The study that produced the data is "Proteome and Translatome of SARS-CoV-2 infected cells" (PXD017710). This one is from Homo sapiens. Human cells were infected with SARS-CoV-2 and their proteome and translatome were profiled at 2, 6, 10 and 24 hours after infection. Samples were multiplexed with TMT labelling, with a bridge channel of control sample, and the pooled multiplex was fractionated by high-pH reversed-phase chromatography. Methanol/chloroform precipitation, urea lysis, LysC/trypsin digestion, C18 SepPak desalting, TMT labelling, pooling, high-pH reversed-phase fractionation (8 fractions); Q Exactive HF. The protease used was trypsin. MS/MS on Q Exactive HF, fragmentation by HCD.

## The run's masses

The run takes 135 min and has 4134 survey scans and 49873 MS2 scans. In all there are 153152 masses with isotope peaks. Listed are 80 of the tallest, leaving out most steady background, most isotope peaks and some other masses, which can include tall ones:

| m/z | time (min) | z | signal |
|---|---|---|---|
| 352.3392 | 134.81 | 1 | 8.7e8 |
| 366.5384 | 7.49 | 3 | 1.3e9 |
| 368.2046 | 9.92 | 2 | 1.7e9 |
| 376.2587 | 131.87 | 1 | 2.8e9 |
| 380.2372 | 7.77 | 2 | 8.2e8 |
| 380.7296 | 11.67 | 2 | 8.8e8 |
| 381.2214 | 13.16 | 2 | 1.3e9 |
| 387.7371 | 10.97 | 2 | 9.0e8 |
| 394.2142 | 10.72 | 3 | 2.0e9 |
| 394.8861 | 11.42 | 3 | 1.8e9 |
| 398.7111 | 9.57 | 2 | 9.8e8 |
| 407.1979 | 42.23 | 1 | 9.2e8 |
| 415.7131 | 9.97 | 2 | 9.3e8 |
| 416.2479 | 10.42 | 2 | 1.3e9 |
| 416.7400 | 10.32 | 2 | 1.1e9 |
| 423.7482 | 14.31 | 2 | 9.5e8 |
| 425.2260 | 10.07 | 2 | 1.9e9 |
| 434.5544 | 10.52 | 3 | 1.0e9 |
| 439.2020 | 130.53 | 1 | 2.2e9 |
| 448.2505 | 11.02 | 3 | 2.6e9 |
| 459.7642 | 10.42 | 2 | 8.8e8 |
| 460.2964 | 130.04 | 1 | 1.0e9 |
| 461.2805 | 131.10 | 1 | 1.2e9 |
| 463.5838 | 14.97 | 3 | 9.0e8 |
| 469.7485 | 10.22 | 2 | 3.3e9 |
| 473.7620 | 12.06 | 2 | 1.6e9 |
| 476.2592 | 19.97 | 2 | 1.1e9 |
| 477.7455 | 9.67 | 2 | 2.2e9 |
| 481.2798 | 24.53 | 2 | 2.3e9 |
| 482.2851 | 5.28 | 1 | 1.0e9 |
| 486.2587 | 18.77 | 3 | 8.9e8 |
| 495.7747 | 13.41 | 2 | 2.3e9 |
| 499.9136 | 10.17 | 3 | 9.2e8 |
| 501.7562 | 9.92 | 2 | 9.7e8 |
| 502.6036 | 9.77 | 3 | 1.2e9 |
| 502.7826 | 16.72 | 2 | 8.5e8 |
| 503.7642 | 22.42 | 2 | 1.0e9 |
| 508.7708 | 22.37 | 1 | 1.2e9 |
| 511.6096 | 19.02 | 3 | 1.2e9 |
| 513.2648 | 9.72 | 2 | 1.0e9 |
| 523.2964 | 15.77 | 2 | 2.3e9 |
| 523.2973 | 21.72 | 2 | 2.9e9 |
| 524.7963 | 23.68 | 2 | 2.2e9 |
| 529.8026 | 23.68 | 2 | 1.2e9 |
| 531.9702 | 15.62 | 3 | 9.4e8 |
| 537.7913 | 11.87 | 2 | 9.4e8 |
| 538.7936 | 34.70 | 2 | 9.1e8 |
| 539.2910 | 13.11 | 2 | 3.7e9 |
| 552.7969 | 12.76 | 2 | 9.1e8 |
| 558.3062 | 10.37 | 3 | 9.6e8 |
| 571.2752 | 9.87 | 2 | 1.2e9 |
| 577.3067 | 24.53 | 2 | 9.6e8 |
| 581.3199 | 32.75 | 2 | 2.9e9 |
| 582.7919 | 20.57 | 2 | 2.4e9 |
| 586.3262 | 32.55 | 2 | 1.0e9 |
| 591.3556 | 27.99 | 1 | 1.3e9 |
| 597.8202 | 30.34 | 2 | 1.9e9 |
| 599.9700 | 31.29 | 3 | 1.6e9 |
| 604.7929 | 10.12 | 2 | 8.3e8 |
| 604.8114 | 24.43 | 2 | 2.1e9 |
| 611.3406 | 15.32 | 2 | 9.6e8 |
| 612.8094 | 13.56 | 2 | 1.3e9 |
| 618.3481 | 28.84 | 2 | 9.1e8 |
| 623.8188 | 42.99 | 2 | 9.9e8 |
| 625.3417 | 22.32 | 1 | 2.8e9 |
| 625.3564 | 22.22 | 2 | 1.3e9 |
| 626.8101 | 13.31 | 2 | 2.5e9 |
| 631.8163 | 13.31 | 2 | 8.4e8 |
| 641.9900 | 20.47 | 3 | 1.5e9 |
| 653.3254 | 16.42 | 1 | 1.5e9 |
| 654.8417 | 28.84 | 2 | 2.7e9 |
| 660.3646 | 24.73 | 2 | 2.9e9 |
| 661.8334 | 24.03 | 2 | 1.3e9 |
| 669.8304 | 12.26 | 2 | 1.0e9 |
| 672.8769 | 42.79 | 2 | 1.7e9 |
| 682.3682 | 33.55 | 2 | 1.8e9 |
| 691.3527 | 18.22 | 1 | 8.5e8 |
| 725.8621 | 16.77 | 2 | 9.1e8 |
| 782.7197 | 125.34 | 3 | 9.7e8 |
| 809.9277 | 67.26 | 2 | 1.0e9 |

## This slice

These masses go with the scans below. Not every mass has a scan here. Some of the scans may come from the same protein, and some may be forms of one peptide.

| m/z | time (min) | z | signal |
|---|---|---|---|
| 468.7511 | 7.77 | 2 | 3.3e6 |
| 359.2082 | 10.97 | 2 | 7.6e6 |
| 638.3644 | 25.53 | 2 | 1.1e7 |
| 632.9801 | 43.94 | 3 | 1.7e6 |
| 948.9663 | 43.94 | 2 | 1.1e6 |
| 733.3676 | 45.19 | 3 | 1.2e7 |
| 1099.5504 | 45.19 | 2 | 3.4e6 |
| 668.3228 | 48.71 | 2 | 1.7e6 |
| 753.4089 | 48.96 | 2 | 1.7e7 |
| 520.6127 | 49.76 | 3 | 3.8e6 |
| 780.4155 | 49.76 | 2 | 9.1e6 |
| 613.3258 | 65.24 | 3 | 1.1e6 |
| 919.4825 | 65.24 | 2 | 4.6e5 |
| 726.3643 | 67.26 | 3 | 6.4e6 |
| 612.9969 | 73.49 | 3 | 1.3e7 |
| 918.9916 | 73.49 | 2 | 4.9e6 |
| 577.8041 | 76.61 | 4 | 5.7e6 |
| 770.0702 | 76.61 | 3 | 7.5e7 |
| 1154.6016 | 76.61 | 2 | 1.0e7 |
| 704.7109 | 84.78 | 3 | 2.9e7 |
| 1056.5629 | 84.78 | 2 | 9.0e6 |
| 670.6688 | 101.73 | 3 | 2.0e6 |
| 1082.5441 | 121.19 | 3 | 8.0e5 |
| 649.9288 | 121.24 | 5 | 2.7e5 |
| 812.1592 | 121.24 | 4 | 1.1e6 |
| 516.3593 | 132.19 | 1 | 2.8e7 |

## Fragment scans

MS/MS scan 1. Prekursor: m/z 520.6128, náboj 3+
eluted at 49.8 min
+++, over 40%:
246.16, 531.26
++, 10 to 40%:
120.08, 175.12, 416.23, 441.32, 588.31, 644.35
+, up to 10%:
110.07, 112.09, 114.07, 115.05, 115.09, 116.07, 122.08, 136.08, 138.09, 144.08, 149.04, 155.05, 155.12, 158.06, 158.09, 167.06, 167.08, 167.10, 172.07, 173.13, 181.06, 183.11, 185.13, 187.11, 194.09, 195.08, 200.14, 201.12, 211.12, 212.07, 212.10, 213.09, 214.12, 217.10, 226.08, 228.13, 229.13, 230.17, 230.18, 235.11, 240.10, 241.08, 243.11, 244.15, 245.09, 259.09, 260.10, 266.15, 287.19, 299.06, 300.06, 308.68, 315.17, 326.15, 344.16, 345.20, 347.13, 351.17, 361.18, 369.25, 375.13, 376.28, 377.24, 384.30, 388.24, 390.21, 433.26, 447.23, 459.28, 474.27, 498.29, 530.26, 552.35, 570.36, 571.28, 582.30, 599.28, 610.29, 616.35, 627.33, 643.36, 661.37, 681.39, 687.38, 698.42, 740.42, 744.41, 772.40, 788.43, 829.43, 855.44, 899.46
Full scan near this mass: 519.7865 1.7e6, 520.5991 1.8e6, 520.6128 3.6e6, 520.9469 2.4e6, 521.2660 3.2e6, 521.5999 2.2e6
Peptide call: [TMT6plex]-GEDIQTVNIDAR (secure, 99%)
From: Sickle tail protein homolog (KIAA1217, Q5T5P2)
Annotation: 531.26: b3 | 246.16: y2 | 644.35: b4 | 175.12: y1 | 588.31: y5 | 416.23: b2 | 158.09: y1-17 | 788.43: y7 | 230.17: whole tag | 772.40: b5 | 173.13: int(TV-28) | 229.13: y2-17 | 200.14: int(NI-28) | 855.44: b6-18 | 687.38: y6 | 361.18: y3 | 571.28: y5-17 | 201.12: int(TV) | 616.35: a4 | 344.16: y3-17 | 388.24: a2 | 744.41: a5 | 474.27: y4 | 228.13: int(NI) | 287.19: b1 | 214.12: int(VN) | 315.17: int(TVN) | 183.11: int(TV-18) | 112.09: imm R-17 | 899.46: y8-17

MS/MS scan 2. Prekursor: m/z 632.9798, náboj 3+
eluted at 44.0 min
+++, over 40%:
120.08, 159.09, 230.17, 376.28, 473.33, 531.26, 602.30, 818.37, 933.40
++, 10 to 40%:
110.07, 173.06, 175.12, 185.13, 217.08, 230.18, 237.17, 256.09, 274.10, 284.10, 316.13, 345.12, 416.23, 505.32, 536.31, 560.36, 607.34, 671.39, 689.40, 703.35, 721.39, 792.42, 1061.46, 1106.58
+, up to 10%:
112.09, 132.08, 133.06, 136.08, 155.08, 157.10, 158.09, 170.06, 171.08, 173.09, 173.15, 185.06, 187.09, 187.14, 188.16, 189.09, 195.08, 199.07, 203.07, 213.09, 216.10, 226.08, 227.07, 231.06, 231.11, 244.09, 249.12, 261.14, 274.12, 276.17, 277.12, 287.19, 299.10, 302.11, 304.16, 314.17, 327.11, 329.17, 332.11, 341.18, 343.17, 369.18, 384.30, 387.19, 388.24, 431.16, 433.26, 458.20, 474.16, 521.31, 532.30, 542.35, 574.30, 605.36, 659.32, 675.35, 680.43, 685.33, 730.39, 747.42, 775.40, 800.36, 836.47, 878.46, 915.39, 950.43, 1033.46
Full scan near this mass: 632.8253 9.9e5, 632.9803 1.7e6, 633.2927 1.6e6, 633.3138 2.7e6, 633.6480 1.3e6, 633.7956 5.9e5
Peptide call: [TMT6plex]-GEDATDDQFESPK[TMT6plex] (secure, 99%)
From: Sickle tail protein homolog (KIAA1217, Q5T5P2)
Annotation: 376.28: y1 | 473.33: y2 | 120.08: imm F | 531.26: b3 | 230.17: whole tag | 602.30: b4 | 933.40: b7 | 818.37: b6 | 560.36: y3 | 703.35: b5 | 237.17: y2(2+) | 689.40: y4 | 1061.46: b8 | 671.39: y4-18 | 416.23: b2 | 217.08: int(TD) | 231.06: int(DD) | 685.33: b5-18 | 332.11: int(TDD) | 675.35: a5 | 244.09: int(DQ) | 199.07: int(TD-18) | 155.08: int(AT-18) | 836.47: y5 | 277.12: int(FE) | 915.39: b7-18 | 249.12: int(FE-28) | 542.35: y3-18 | 1033.46: a8 | 287.19: b1 | 388.24: a2 | 203.07: int(DD-28) | 574.30: a4 | 173.09: int(AT) | 800.36: b6-18 | 189.09: int(TD-28)

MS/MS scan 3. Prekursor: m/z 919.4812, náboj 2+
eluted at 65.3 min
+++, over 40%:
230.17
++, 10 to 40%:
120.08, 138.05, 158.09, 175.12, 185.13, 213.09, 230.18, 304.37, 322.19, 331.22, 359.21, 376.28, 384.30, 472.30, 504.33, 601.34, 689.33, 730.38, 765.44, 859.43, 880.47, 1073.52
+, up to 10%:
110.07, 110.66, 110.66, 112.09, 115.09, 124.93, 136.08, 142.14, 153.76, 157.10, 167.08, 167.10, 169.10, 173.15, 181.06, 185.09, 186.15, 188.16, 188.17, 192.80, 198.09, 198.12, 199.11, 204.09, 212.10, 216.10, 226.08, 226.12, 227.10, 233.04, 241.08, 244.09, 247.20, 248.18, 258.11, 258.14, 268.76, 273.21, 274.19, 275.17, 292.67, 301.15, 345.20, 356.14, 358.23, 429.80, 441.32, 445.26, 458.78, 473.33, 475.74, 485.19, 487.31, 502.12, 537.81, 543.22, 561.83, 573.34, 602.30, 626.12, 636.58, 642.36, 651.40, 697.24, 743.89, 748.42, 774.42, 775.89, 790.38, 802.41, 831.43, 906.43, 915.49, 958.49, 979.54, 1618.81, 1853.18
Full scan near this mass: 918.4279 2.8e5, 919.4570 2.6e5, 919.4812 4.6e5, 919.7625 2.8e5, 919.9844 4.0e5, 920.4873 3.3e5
Peptide call: [TMT6plex]-ELEEEVN[Deamidated]NFQK[TMT6plex] (secure, 99%)
From: Septin-11 (SEPTIN11, Q9NVA2)
Annotation: 230.17: whole tag | 359.21: b1 | 376.28: y1 | 859.43: b5 | 765.44: y4 | 730.38: b4 | 120.08: imm F | 601.34: b3 | 880.47: y5 | 331.22: a1 | 1073.52: b7 | 472.30: b2 | 504.33: y2 | 748.42: y4-17 | 831.43: a5 | 487.31: y2-17 | 979.54: y6 | 958.49: b6 | 651.40: y3 | 573.34: a3

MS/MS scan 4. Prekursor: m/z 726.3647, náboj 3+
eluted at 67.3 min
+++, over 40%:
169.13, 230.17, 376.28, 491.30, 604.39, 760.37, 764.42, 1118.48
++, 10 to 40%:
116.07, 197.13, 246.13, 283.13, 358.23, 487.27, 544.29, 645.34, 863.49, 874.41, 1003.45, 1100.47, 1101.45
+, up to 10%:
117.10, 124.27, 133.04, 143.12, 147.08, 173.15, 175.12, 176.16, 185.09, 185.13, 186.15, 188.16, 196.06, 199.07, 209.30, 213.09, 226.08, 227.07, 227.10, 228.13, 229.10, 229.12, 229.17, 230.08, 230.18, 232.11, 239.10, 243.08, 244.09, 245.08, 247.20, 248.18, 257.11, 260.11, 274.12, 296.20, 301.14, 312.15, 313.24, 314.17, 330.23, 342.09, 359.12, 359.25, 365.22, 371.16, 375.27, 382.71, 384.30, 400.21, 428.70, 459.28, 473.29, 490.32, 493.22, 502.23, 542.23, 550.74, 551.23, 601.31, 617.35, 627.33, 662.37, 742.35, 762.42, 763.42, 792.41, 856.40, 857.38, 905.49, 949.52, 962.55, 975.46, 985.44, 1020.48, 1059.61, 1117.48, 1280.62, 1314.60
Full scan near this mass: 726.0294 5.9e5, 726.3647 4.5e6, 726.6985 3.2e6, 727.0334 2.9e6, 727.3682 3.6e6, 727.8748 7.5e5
Peptide call: [TMT6plex]-QEGTDNEDPVVC[Carbamidomethyl]LDK[TMT6plex] (secure, 99%)
From: Sickle tail protein homolog (KIAA1217, Q5T5P2)
Annotation: 376.28: y1 | 1118.48: b8 | 230.17: whole tag | 491.30: y2 | 764.42: y4 | 169.13: int(PV-28) | 604.39: y3 | 760.37: b5 | 863.49: y5 | 358.23: b1 | 197.13: int(PV) | 487.27: b2 | 874.41: b6 | 645.34: b4 | 246.13: int(C[Carbamidomethyl]L-28) | 1003.45: b7 | 544.29: b3 | 1100.47: b8-18 | 1101.45: b8-17 | 260.11: int(VC[Carbamidomethyl]) | 975.46: a7 | 330.23: a1 | 133.04: imm C(cam) | 617.35: a4 | 1059.61: y7 | 459.28: a2 | 185.09: int(DP-28) | 627.33: b4-18 | 213.09: int(DP) | 742.35: b5-18 | 244.09: int(NE) | 962.55: y6 | 296.20: int(PVV) | 312.15: int(DPV) | 227.07: int(ED-18) | 232.11: int(VC[Carbamidomethyl]-28) | 230.08: int(DN) | 245.08: int(ED) | 985.44: b7-18 | 274.12: int(C[Carbamidomethyl]L) | 359.12: int(DNE) | 856.40: b6-18 | 1314.60: b10 | 226.08: int(NE-18) | 229.12: int(LD) | 857.38: b6-17 | 382.71: y4(2+) | 473.29: y2-18 | 359.25: y1-17

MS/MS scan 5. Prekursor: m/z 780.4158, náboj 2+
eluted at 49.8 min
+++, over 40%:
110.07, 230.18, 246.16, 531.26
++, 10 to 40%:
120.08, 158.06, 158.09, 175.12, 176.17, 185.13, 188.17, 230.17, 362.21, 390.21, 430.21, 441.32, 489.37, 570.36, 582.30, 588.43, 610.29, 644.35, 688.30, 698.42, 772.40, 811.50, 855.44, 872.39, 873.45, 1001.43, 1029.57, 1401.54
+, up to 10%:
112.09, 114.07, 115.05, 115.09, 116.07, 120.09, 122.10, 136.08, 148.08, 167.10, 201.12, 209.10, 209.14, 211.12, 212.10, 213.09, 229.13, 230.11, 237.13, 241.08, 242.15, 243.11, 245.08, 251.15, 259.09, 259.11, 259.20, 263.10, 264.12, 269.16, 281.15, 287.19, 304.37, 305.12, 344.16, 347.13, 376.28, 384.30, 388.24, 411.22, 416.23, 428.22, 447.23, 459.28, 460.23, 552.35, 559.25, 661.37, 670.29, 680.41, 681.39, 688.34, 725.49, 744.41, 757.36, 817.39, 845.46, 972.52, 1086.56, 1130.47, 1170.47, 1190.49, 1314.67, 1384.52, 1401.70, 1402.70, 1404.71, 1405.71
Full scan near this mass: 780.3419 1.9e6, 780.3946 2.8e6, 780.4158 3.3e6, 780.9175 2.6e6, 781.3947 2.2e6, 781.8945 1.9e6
Same neutral mass as scan 1, at another charge and at about the same time. Recurring here: scan 1's b1, b2, b3, b4, b5, y1 and y2.
Peptide call: [TMT6plex]-GEDIQTVNIDAR (secure, 99%)
From: Sickle tail protein homolog (KIAA1217, Q5T5P2)
Annotation: 246.16: y2 | 531.26: b3 | 230.17: whole tag | 175.12: y1 | 772.40: b5 | 644.35: b4 | 158.09: y1-17 | 1029.57: y9 | 873.45: b6 | 855.44: b6-18 | 416.23: b2 | 229.13: y2-17 | 388.24: a2 | 1086.56: b8 | 344.16: y3-17 | 845.46: a6 | 744.41: a5 | 112.09: imm R-17 | 287.19: b1 | 972.52: b7 | 1314.67: b10 | 259.20: a1

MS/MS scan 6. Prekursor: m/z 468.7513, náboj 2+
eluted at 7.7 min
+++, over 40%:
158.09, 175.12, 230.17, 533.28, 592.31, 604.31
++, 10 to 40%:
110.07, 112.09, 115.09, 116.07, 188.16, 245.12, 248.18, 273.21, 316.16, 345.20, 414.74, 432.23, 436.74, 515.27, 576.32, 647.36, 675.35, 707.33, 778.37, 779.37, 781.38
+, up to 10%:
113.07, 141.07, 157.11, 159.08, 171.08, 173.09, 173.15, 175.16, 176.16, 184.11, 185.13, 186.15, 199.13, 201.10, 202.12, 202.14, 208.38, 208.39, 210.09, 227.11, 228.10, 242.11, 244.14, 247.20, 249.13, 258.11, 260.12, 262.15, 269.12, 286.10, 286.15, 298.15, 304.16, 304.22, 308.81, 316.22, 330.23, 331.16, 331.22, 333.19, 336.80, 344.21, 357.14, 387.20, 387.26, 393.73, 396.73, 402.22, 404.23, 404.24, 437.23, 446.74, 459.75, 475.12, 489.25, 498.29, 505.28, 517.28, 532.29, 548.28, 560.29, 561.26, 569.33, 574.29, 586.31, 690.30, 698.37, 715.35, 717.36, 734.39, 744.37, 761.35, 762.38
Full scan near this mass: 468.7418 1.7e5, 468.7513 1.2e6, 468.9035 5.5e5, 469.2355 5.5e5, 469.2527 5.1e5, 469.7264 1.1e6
Peptide call: [TMT6plex]-DSTAASR (secure, 99%)
From: Sickle tail protein homolog (KIAA1217, Q5T5P2) (or a close relative)
Annotation: 175.12: y1 | 604.31: b4 | 592.31: y6 | 230.17: whole tag | 158.09: y1-17 | 533.28: b3 | 675.35: b5 | 112.09: imm R-17 | 345.20: b1 | 245.12: y2-17 | 576.32: a4 | 515.27: b3-18 | 432.23: b2 | 316.16: y3-17 | 647.36: a5 | 459.75: prec-18(2+) | 242.11: int(STA-18) | 574.29: y6-18 | 586.31: b4-18 | 262.15: y2 | 404.23: y4 | 333.19: y3 | 159.08: int(AS) | 260.12: int(STA) | 157.11: y1-18 | 387.20: y4-17 | 734.39: a6 | 762.38: b6 | 244.14: y2-18 | 331.16: int(STAA) | 744.37: b6-18 | 141.07: int(AS-18) | 404.24: a2 | 173.09: int(TA)

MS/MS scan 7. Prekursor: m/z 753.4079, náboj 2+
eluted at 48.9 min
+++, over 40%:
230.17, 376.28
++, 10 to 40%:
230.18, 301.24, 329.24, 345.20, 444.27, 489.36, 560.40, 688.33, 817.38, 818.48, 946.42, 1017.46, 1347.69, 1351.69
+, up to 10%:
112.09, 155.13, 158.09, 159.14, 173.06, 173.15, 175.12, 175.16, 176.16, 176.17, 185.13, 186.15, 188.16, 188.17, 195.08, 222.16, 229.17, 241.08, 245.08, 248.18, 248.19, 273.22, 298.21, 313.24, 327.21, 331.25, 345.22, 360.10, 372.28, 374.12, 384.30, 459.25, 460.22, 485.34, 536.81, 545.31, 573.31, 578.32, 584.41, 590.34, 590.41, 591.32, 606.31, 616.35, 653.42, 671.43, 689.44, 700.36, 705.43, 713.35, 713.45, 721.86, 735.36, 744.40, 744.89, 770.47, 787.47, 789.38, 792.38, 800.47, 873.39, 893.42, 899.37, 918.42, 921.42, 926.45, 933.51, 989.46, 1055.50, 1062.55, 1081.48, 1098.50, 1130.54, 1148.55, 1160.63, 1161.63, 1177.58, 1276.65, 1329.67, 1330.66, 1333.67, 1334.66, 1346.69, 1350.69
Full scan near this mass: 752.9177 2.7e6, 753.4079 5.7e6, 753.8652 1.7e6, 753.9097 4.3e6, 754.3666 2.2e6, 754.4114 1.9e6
Peptide call: [TMT6plex]-VDEDEEALK[TMT6plex] (secure, 99%)
From: Charged multivesicular body protein 4a (CHMP4A, Q9BY43)
Annotation: 230.17: whole tag | 376.28: y1 | 688.33: b4 | 444.27: b2 | 946.42: b6 | 1017.46: b7 | 560.40: y3 | 301.24: a1 | 817.38: b5 | 329.24: b1 | 489.36: y2 | 818.48: y5 | 345.22: y4(2+) | 1177.58: y8 | 1062.55: y7 | 918.42: a6 | 1130.54: b8 | 689.44: y4 | 573.31: b3 | 545.31: a3 | 789.38: a5 | 989.46: a7 | 933.51: y6 | 245.08: int(DE) | 185.13: int(AL) | 744.40: prec-18(2+) | 744.89: prec-17(2+) | 360.10: int(DED) | 800.47: y5-18 | 374.12: int(EDE) | 671.43: y4-18

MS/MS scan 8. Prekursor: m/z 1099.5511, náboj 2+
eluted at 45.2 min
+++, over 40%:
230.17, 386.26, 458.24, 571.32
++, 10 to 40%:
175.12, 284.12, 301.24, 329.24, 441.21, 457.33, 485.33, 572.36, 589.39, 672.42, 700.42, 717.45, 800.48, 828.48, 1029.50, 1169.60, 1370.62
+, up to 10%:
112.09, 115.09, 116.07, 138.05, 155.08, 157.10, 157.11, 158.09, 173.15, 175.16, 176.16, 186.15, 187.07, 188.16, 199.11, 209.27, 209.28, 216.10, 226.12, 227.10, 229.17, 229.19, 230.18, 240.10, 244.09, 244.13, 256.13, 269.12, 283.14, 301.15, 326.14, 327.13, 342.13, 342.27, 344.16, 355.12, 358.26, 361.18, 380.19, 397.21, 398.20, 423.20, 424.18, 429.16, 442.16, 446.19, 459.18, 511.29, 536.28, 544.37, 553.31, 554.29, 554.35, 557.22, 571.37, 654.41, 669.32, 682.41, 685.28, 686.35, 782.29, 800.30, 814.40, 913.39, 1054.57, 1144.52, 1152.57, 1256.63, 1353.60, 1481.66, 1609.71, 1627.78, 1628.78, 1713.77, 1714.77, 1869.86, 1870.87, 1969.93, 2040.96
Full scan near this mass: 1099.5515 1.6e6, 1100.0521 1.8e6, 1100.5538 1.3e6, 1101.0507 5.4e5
Peptide call: [TMT6plex]-VGVSQQPEDSQQDLPGER (secure, 99%)
From: Plexin-B2 (PLXNB2, O15031)
Annotation: 230.17: whole tag | 571.32: y5 | 386.26: b2 | 458.24: y4 | 1029.50: y9 | 175.12: y1 | 301.24: a1 | 485.33: b3 | 329.24: b1 | 828.48: b6 | 441.21: y4-17 | 457.33: a3 | 700.42: b5 | 572.36: b4 | 1370.62: y12 | 800.48: a6 | 284.12: int(PGE) | 672.42: a5 | 1169.60: b9 | 553.31: y5-18 | 554.29: y5-17 | 682.41: b5-18 | 155.08: int(PG) | 342.13: int(PED) | 344.16: y3-17 | 686.35: y6 | 216.10: int(SQ) | 1144.52: y10 | 1628.78: b13 M+1 | 158.09: y1-17 | 1714.77: y15 M+1 | 227.10: int(PE) | 544.37: a4 | 1627.78: b13 | 554.35: b4-18 | 1481.66: y13-17 | 112.09: imm R-17 | 1713.77: y15 | 361.18: y3 | 1870.87: y17 M+1 | 459.18: int(DSQQ) | 358.26: a2 | 685.28: int(PEDSQQ) | 226.12: int(QP) | 429.16: int(PEDS) | 199.11: int(PE-28) | 669.32: y6-17 | 1869.86: y17 | 814.40: y7 | 1054.57: b8 | 244.13: int(GVS) | 1152.57: b9-17 | 557.22: int(PEDSQ) | 187.07: int(GE) | 1609.71: y14-17 | 1353.60: y12-17 | 397.21: int(LPGE) | 157.11: y1-18 | 1256.63: b10 | 244.09: int(QD) | 157.10: int(GV)

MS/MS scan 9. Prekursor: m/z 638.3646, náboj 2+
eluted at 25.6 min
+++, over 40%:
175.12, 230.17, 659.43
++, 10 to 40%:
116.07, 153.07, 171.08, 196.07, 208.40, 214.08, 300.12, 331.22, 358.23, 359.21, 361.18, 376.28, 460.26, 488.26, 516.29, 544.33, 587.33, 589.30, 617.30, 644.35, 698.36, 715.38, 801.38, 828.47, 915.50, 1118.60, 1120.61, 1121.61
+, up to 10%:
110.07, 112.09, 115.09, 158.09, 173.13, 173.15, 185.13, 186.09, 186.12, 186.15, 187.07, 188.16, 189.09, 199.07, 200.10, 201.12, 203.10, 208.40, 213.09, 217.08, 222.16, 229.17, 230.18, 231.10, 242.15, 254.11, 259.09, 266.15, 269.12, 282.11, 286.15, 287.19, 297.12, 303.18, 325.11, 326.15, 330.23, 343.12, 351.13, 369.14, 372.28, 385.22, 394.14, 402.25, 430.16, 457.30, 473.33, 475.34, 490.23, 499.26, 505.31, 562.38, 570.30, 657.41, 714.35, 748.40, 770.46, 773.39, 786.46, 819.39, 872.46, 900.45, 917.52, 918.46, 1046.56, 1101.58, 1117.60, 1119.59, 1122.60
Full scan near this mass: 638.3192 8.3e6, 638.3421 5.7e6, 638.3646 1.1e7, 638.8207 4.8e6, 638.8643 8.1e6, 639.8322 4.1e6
Peptide call: [TMT6plex]-EEEPSVK[TMT6plex] (secure, 99%)
From: Charged multivesicular body protein 4a (CHMP4A, Q9BY43)
Annotation: 230.17: whole tag | 659.43: y4 | 376.28: y1 | 617.30: b3 | 488.26: b2 | 359.21: b1 | 589.30: a3 | 331.22: a1 | 460.26: a2 | 801.38: b5 | 475.34: y2 | 917.52: y6 | 872.46: a6 | 900.45: b6 | 773.39: a5 | 770.46: y5-18 | 562.38: y3 | 714.35: b4
Apparently also in the isolation window: [TMT6plex]-QVSIEEGER, 2+, precursor 638.34. Ions: 175.12: y1 | 361.18: y3 | 457.30: b2 | 490.23: y4 | 544.33: b3 | 657.41: b4 | 786.46: b5 | 819.39: y7 | 915.50: b6 | 918.46: y8

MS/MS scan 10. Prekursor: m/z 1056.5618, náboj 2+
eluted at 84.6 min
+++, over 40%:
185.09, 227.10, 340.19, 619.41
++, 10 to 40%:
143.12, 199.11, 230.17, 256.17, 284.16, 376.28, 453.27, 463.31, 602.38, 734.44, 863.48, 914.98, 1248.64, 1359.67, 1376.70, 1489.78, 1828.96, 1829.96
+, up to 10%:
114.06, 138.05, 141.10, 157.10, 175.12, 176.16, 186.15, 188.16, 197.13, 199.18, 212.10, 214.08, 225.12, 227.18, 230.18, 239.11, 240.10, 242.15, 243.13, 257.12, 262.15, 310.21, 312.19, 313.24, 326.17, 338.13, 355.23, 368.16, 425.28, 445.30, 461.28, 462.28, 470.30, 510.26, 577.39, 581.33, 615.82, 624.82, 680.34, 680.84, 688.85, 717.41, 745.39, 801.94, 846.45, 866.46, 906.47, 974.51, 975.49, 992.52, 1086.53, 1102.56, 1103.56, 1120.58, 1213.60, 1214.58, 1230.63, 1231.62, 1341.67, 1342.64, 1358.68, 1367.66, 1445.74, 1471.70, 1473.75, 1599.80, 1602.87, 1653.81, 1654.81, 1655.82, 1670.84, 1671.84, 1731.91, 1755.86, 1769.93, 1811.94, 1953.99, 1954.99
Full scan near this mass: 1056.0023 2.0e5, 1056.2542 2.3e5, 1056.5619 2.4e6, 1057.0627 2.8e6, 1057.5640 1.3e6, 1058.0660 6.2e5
Peptide call: [Acetyl]-AAVPELLQQQEEDRSK[TMT6plex] (secure, 99%)
From: Sorting nexin-5 (SNX5, Q9Y5X3)
Annotation: 227.10: int(PE) | 185.09: b2 | 340.19: int(PEL) | 619.41: y3 | 230.17: whole tag | 284.16: b3 | 1829.96: y13 M+1 | 199.11: int(PE-28) | 256.17: a3 | 1828.96: y13 | 914.98: y13(2+) | 463.31: y2 | 376.28: y1 | 1376.70: y9 | 1489.78: y10 | 602.38: y3-17 | 1359.67: y9-17 | 863.48: y5 | 734.44: y4 | 1248.64: y8 | 453.27: int(PELL) | 992.52: y6 | 1602.87: y11 | 801.94: y11(2+) | 717.41: y4-17 | 906.47: y13-17(2+) | 1811.94: y13-17 | 257.12: int(QQ) | 688.85: y9(2+) | 197.13: int(VP) | 1358.68: y9-18 | 1230.63: y8-18 | 114.06: b1 | 975.49: y6-17 | 326.17: int(VPE) | 745.39: y10(2+) | 581.33: int(PELLQ) | 1102.56: y7-18 | 157.10: a2 | 846.45: y5-17 | 1731.91: y12 | 242.15: int(LQ) | 680.84: y9-17(2+) M+1 | 199.18: int(LL-28) | 974.51: y6-18 | 510.26: b5 | 355.23: int(LLQ) | 680.34: y9-17(2+) | 624.82: y8(2+) | 227.18: int(LL) | 615.82: y8-18(2+) | 243.13: int(EL) | 445.30: y2-18 | 866.46: y12(2+) | 225.12: int(EL-18)

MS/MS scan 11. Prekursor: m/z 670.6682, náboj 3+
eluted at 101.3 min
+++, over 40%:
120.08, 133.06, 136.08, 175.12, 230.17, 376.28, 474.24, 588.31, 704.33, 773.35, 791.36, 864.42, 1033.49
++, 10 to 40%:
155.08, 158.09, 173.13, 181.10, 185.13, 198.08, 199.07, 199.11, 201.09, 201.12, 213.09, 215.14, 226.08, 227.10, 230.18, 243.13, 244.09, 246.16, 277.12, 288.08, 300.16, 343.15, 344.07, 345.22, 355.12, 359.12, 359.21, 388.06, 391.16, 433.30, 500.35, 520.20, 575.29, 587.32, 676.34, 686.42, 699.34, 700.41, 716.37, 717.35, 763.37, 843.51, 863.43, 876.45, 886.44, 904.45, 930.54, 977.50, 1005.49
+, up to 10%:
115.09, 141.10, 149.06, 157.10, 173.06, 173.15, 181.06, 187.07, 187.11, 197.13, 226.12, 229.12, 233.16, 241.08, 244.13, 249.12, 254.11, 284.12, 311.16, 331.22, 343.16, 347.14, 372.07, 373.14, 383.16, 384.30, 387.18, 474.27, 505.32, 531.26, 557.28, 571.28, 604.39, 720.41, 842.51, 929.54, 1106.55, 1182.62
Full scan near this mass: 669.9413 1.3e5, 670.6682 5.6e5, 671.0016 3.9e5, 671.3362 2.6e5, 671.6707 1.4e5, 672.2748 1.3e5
Peptide call: [TMT6plex]-EDTESLEIFQ[Deamidated]NEVAR (probable, 95%)
From: Endoplasmic reticulum resident protein 44 (ERP44, Q9BS26)
Annotation: 791.36: b5 | 120.08: imm F | 864.42: y7 | 773.35: b5-18 | 175.12: y1 | 1033.49: b7 | 704.33: b4 | 474.24: b2 | 230.17: whole tag | 588.31: y5 | 904.45: b6 | 717.35: y6 | 246.16: y2 | 977.50: y8 | 575.29: b3 | 244.09: int(Q[Deamidated]N) | 763.37: a5 | 886.44: b6-18 | 215.14: int(LE-28) | 876.45: a6 | 158.09: y1-17 | 345.22: y3 | 243.13: int(LE) | 676.34: a4 | 300.16: int(EVA) | 699.34: y6-18 | 201.12: int(SL) | 1005.49: prec(2+) | 359.21: b1 | 391.16: int(FQ[Deamidated]N) | 355.12: int(Q[Deamidated]NE-18) | 277.12: int(FQ[Deamidated]) | 520.20: int(FQ[Deamidated]NE) | 173.13: int(SL-28) | 249.12: int(FQ[Deamidated]-28) | 229.12: int(EV) | 331.22: a1 | 557.28: b3-18 | 1106.55: y9 | 571.28: y5-17 | 343.16: int(NEV) | 474.27: y4 | 373.14: int(Q[Deamidated]NE)

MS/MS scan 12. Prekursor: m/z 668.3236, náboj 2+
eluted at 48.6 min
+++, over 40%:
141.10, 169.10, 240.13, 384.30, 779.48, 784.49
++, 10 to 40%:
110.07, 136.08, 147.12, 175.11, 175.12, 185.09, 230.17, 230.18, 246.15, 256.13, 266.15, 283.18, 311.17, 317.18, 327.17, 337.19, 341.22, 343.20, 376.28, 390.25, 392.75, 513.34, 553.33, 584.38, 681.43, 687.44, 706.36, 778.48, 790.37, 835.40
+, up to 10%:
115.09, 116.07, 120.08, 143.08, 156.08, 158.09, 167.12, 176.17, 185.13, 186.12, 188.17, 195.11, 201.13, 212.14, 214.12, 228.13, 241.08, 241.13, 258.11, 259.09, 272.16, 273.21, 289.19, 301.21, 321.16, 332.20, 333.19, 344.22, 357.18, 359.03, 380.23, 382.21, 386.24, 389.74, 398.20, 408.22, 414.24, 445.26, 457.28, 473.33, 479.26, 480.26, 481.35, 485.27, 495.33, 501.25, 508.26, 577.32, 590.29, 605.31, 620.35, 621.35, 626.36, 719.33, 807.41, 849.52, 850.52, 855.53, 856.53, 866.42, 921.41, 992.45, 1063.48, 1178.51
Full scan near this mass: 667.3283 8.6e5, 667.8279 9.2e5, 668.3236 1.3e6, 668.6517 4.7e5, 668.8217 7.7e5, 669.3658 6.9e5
Peptide call: [TMT6plex]-AFEEEYYR (probable, 90%)
From: Metalloreductase STEAP2 (STEAP2, Q8NFT2)
Annotation: 230.17: whole tag | 136.08: imm Y | 175.12: y1 | 835.40: b5 | 706.36: b4 | 158.09: y1-17 | 120.08: imm F | 577.32: b3 | 273.21: a1 | 301.21: b1 | 807.41: a5 | 501.25: y3 | 321.16: y2-17

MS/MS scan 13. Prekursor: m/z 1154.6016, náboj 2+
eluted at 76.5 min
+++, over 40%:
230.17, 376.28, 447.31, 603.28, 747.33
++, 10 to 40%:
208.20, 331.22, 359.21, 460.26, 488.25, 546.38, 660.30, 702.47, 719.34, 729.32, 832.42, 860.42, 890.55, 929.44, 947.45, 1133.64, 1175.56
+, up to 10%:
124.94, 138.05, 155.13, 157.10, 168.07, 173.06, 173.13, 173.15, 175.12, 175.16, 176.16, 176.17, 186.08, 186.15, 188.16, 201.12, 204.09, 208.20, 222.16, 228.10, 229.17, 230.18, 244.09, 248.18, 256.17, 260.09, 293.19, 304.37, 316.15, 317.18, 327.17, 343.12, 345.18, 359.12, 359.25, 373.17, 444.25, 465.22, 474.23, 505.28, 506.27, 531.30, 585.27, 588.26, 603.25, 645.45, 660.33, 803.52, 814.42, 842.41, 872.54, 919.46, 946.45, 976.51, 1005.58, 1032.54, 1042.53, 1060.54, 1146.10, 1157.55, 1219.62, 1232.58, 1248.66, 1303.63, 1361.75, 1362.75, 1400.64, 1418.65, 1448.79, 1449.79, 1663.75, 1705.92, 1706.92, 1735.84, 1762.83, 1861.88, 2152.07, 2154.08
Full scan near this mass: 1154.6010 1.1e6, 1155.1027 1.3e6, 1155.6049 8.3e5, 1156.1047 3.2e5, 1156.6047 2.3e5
Peptide call: [TMT6plex]-EEDGSLSLDGADSTGVVAK[TMT6plex] (secure, 99%)
From: Transcription intermediary factor 1-beta (TRIM28, Q13263)
Annotation: 230.17: whole tag | 603.28: b3 | 447.31: y2 | 376.28: y1 | 747.33: b5 | 546.38: y3 | 1175.56: b9 | 359.21: b1 | 890.55: y7 | 488.25: b2 | 719.34: a5 | 860.42: b6 | 947.45: b7 | 660.30: b4 | 331.22: a1 | 1133.64: y10 | 929.44: b7-18 | 832.42: a6 | 702.47: y5 | 460.26: a2 | 729.32: b5-18 | 645.45: y4 | 1418.65: b12 | 1232.58: b10 | 842.41: b6-18 | 919.46: a7 | 1060.54: b8 | 1005.58: y8 | 1042.53: b8-18 | 803.52: y6 | 1248.66: y11 | 1157.55: b9-18 | 1032.54: a8 | 1303.63: b11 | 1762.83: b16 | 1362.75: y12 M+1 | 1706.92: y16 M+1 | 359.12: int(DGAD) | 1361.75: y12 | 1146.10: prec-17(2+) | 1663.75: b15 | 345.18: int(GSLS) | 872.54: y7-18 | 173.13: int(SL-28) | 1449.79: y13 M+1 | 1705.92: y16 | 1400.64: b12-18 | 585.27: b3-18 | 244.09: int(DGA) | 359.25: y1-17 | 201.12: int(SL) | 173.06: int(DG) | 1448.79: y13 | 157.10: int(GV) | 260.09: int(DGS) | 256.17: int(GVV) | 316.15: int(SLD) | 373.17: int(DGSL) | 1861.88: b17

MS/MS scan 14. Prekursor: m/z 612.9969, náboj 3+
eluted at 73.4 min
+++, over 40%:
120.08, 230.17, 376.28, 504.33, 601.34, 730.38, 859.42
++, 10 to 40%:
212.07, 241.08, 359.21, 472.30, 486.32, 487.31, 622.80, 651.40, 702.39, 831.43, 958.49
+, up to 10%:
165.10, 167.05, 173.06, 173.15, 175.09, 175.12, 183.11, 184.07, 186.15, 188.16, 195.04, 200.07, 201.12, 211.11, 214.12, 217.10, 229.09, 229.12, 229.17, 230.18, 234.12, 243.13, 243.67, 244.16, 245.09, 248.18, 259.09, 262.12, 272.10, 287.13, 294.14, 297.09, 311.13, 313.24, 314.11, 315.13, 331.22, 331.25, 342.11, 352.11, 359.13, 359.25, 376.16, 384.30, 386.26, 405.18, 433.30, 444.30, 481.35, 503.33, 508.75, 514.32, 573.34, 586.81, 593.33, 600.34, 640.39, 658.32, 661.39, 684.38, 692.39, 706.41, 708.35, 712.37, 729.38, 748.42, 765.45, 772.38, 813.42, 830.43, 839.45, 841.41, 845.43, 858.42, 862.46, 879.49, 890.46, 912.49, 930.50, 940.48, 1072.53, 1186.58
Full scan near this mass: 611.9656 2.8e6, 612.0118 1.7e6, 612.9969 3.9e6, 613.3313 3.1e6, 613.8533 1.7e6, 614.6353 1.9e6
Against scan 3, the neutral mass is about 0.98 Da lighter. The peaks in common include scan 3's b3, b4, b5, b6, y1, y2, y3 and y4. Moved by the same mass: that scan's b7 to 1072.53, y5 to 879.49.
Peptide call: [TMT6plex]-ELEEEVNNFQK[TMT6plex] (secure, 99%)
From: Septin-11 (SEPTIN11, Q9NVA2)
Annotation: 859.42: b5 | 376.28: y1 | 730.38: b4 | 601.34: b3 | 230.17: whole tag | 504.33: y2 | 120.08: imm F | 472.30: b2 | 359.21: b1 | 487.31: y2-17 | 831.43: a5 | 651.40: y3 | 702.39: a4 | 958.49: b6 | 241.08: int(EE-18) | 486.32: y2-18 | 573.34: a3 | 331.22: a1 | 444.30: a2 | 841.41: b5-18 | 862.46: y5-17 | 748.42: y4-17 | 229.09: int(NN) | 765.45: y4 | 1072.53: b7 | 879.49: y5 | 930.50: a6 | 259.09: int(EE) | 234.12: int(NF-28) | 712.37: b4-18 | 214.12: int(VN) | 229.12: int(EV) | 201.12: int(EV-28) | 244.16: y2-17(2+) | 1186.58: b8 | 211.11: int(EV-18) | 376.16: int(NNF) | 359.25: y1-17 | 940.48: b6-18 | 262.12: int(NF) | 243.13: int(LE)

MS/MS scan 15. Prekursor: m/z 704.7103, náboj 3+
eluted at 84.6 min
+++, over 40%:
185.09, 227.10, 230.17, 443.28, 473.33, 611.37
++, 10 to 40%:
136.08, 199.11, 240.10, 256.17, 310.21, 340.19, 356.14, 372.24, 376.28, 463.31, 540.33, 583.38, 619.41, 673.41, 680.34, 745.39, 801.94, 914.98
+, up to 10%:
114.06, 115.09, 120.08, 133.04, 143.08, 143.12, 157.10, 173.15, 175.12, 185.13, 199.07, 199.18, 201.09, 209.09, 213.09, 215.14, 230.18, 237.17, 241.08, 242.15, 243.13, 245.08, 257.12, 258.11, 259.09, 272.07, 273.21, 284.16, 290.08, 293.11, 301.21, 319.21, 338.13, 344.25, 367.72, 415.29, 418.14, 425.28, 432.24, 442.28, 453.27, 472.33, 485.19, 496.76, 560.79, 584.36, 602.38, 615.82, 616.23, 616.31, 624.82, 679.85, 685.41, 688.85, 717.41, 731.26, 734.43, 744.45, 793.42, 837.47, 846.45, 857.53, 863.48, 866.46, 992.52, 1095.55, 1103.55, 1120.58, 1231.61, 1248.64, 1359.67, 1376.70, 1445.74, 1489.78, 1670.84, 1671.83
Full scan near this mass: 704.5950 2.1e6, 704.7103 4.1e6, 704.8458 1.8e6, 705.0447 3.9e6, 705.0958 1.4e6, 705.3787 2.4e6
Same neutral mass as scan 10, in a different charge state and at about the same time. The peaks in common include that scan's y8(2+), y9, y9(2+), y10, y10(2+), y11(2+), y12(2+) and y13(2+).
Peptide call: [Acetyl]-AAVPELLQQQEEDRSK[TMT6plex] (secure, 99%)
From: Sorting nexin-5 (SNX5, Q9Y5X3)
Annotation: 185.09: b2 | 230.17: whole tag | 340.19: int(PEL) | 376.28: y1 | 914.98: y13(2+) | 801.94: y11(2+) | 745.39: y10(2+) | 619.41: y3 | 256.17: a3 | 680.34: y9-17(2+) | 463.31: y2 | 310.21: y3(2+) | 688.85: y9(2+) | 866.46: y12(2+) | 624.82: y8(2+) | 602.38: y3-17 | 284.16: b3 | 1376.70: y9 | 679.85: y9-18(2+) | 1248.64: y8 | 367.72: y4(2+) | 616.31: y8-17(2+) | 717.41: y4-17 | 1359.67: y9-17 | 863.48: y5 | 734.43: y4 | 992.52: y6 | 453.27: int(PELL) | 1489.78: y10 | 615.82: y8-18(2+) | 114.06: b1 | 432.24: y5(2+) | 846.45: y5-17 | 560.79: y7(2+) | 793.42: y11-17(2+) | 496.76: y6(2+) | 157.10: a2

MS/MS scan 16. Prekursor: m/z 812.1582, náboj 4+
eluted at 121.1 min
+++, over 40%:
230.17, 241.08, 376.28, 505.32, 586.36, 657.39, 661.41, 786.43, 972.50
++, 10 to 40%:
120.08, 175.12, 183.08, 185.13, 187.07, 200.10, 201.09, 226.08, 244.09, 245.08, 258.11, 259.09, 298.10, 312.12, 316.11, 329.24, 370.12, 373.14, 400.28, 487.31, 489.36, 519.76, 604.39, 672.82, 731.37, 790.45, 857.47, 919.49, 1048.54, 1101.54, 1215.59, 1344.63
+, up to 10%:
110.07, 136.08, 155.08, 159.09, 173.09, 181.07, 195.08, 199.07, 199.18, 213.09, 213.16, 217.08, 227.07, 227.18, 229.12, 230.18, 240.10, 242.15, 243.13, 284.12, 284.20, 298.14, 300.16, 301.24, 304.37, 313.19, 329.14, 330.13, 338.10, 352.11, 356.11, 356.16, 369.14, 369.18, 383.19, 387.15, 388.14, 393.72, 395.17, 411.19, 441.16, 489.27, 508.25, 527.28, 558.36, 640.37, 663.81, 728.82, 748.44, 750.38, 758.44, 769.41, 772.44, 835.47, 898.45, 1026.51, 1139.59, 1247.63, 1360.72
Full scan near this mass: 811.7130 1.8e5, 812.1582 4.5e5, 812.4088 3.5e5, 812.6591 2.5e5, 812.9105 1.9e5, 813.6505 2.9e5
Peptide call: [TMT6plex]-VAWAEADENEEEAVILAQEEEGVEK[TMT6plex] (secure, 99%)
From: DDRGK domain-containing protein 1 (DDRGK1, Q96HY6)
Annotation: 505.32: y2 | 376.28: y1 | 786.43: b5 | 661.41: y4 | 657.39: b4 | 230.17: whole tag | 972.50: b7 | 586.36: b3 | 241.08: int(EE-18) | 857.47: b6 | 400.28: b2 | 1101.54: b8 | 259.09: int(EE) | 329.24: b1 | 604.39: y3 | 790.45: y5 | 201.09: int(AE) | 245.08: int(DE) | 919.49: y6 | 244.09: int(EN) | 258.11: int(QE) | 200.10: int(AQ) | 226.08: int(EN-18) | 298.10: int(EAD-18) | 1215.59: b9 | 1048.54: y7 | 183.08: int(AE-18) | 185.13: int(LA) | 487.31: y2-18 | 316.11: int(EAD) | 187.07: int(AD) | 312.12: int(EEA-18) | 370.12: int(EEE-18) | 373.14: int(ENE) | 1344.63: b10 | 330.13: int(EEA) | 388.14: int(EEE) | 758.44: a5 | 217.08: int(DE-28) | 300.16: int(EAV) | 227.18: int(IL) | 558.36: a3 | 1247.63: y9 | 313.19: int(LAQ) | 229.12: int(VE) | 329.14: int(AQE) | 213.16: int(VI) | 199.18: int(IL-28) | 159.09: imm W | 240.10: int(QE-18) | 301.24: a1 | 772.44: y5-18 | 173.09: int(AE-28) | 387.15: int(QEE) | 1360.72: y10 | 284.20: int(AVI) | 369.14: int(QEE-18) | 227.07: int(DE-18)

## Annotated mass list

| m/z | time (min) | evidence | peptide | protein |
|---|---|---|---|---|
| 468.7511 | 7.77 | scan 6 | [TMT6plex]-DSTAASR | KIAA1217 (or a close relative) |
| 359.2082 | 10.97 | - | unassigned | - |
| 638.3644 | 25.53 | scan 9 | [TMT6plex]-EEEPSVK[TMT6plex] | CHMP4A |
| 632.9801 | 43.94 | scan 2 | [TMT6plex]-GEDATDDQFESPK[TMT6plex] | KIAA1217 |
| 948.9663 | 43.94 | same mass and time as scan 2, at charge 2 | [TMT6plex]-GEDATDDQFESPK[TMT6plex] | KIAA1217 |
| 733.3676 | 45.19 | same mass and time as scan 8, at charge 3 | [TMT6plex]-VGVSQQPEDSQQDLPGER | PLXNB2 |
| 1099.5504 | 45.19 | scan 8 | [TMT6plex]-VGVSQQPEDSQQDLPGER | PLXNB2 |
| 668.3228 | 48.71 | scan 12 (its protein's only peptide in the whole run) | [TMT6plex]-AFEEEYYR | STEAP2 (rests on one peptide) |
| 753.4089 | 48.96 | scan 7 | [TMT6plex]-VDEDEEALK[TMT6plex] | CHMP4A |
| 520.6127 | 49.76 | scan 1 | [TMT6plex]-GEDIQTVNIDAR | KIAA1217 |
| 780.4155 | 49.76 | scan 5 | [TMT6plex]-GEDIQTVNIDAR | KIAA1217 |
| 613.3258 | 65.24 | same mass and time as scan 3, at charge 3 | [TMT6plex]-ELEEEVN[Deamidated]NFQK[TMT6plex] | SEPTIN11 |
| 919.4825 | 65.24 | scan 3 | [TMT6plex]-ELEEEVN[Deamidated]NFQK[TMT6plex] | SEPTIN11 |
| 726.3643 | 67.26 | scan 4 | [TMT6plex]-QEGTDNEDPVVC[Carbamidomethyl]LDK[TMT6plex] | KIAA1217 |
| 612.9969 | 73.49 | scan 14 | [TMT6plex]-ELEEEVNNFQK[TMT6plex] | SEPTIN11 |
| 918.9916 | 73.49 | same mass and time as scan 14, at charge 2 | [TMT6plex]-ELEEEVNNFQK[TMT6plex] | SEPTIN11 |
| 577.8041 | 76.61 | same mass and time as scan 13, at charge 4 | [TMT6plex]-EEDGSLSLDGADSTGVVAK[TMT6plex] | TRIM28 |
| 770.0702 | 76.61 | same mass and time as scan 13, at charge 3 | [TMT6plex]-EEDGSLSLDGADSTGVVAK[TMT6plex] | TRIM28 |
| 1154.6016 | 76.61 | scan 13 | [TMT6plex]-EEDGSLSLDGADSTGVVAK[TMT6plex] | TRIM28 |
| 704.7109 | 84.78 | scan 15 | [Acetyl]-AAVPELLQQQEEDRSK[TMT6plex] | SNX5 |
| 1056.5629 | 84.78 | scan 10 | [Acetyl]-AAVPELLQQQEEDRSK[TMT6plex] | SNX5 |
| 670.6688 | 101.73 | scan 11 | [TMT6plex]-EDTESLEIFQ[Deamidated]NEVAR | ERP44 |
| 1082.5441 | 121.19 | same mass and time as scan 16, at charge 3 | [TMT6plex]-VAWAEADENEEEAVILAQEEEGVEK[TMT6plex] | DDRGK1 |
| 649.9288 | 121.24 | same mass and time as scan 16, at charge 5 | [TMT6plex]-VAWAEADENEEEAVILAQEEEGVEK[TMT6plex] | DDRGK1 |
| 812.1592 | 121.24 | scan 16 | [TMT6plex]-VAWAEADENEEEAVILAQEEEGVEK[TMT6plex] | DDRGK1 |
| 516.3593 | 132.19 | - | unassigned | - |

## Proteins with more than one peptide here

- Scans 1, 2, 4, 5 and 6: 4 peptides of Sickle tail protein homolog (KIAA1217, Q5T5P2). These scans cover residues 738-744, 1408-1419, 1426-1440 and 1558-1570 of its 1943 residues. 1 of the peptides could also come from a close relative.
- Scans 7 and 9: 2 peptides of Charged multivesicular body protein 4a (CHMP4A, Q9BY43). These scans cover residues 184-190 and 207-215 of its 222 residues.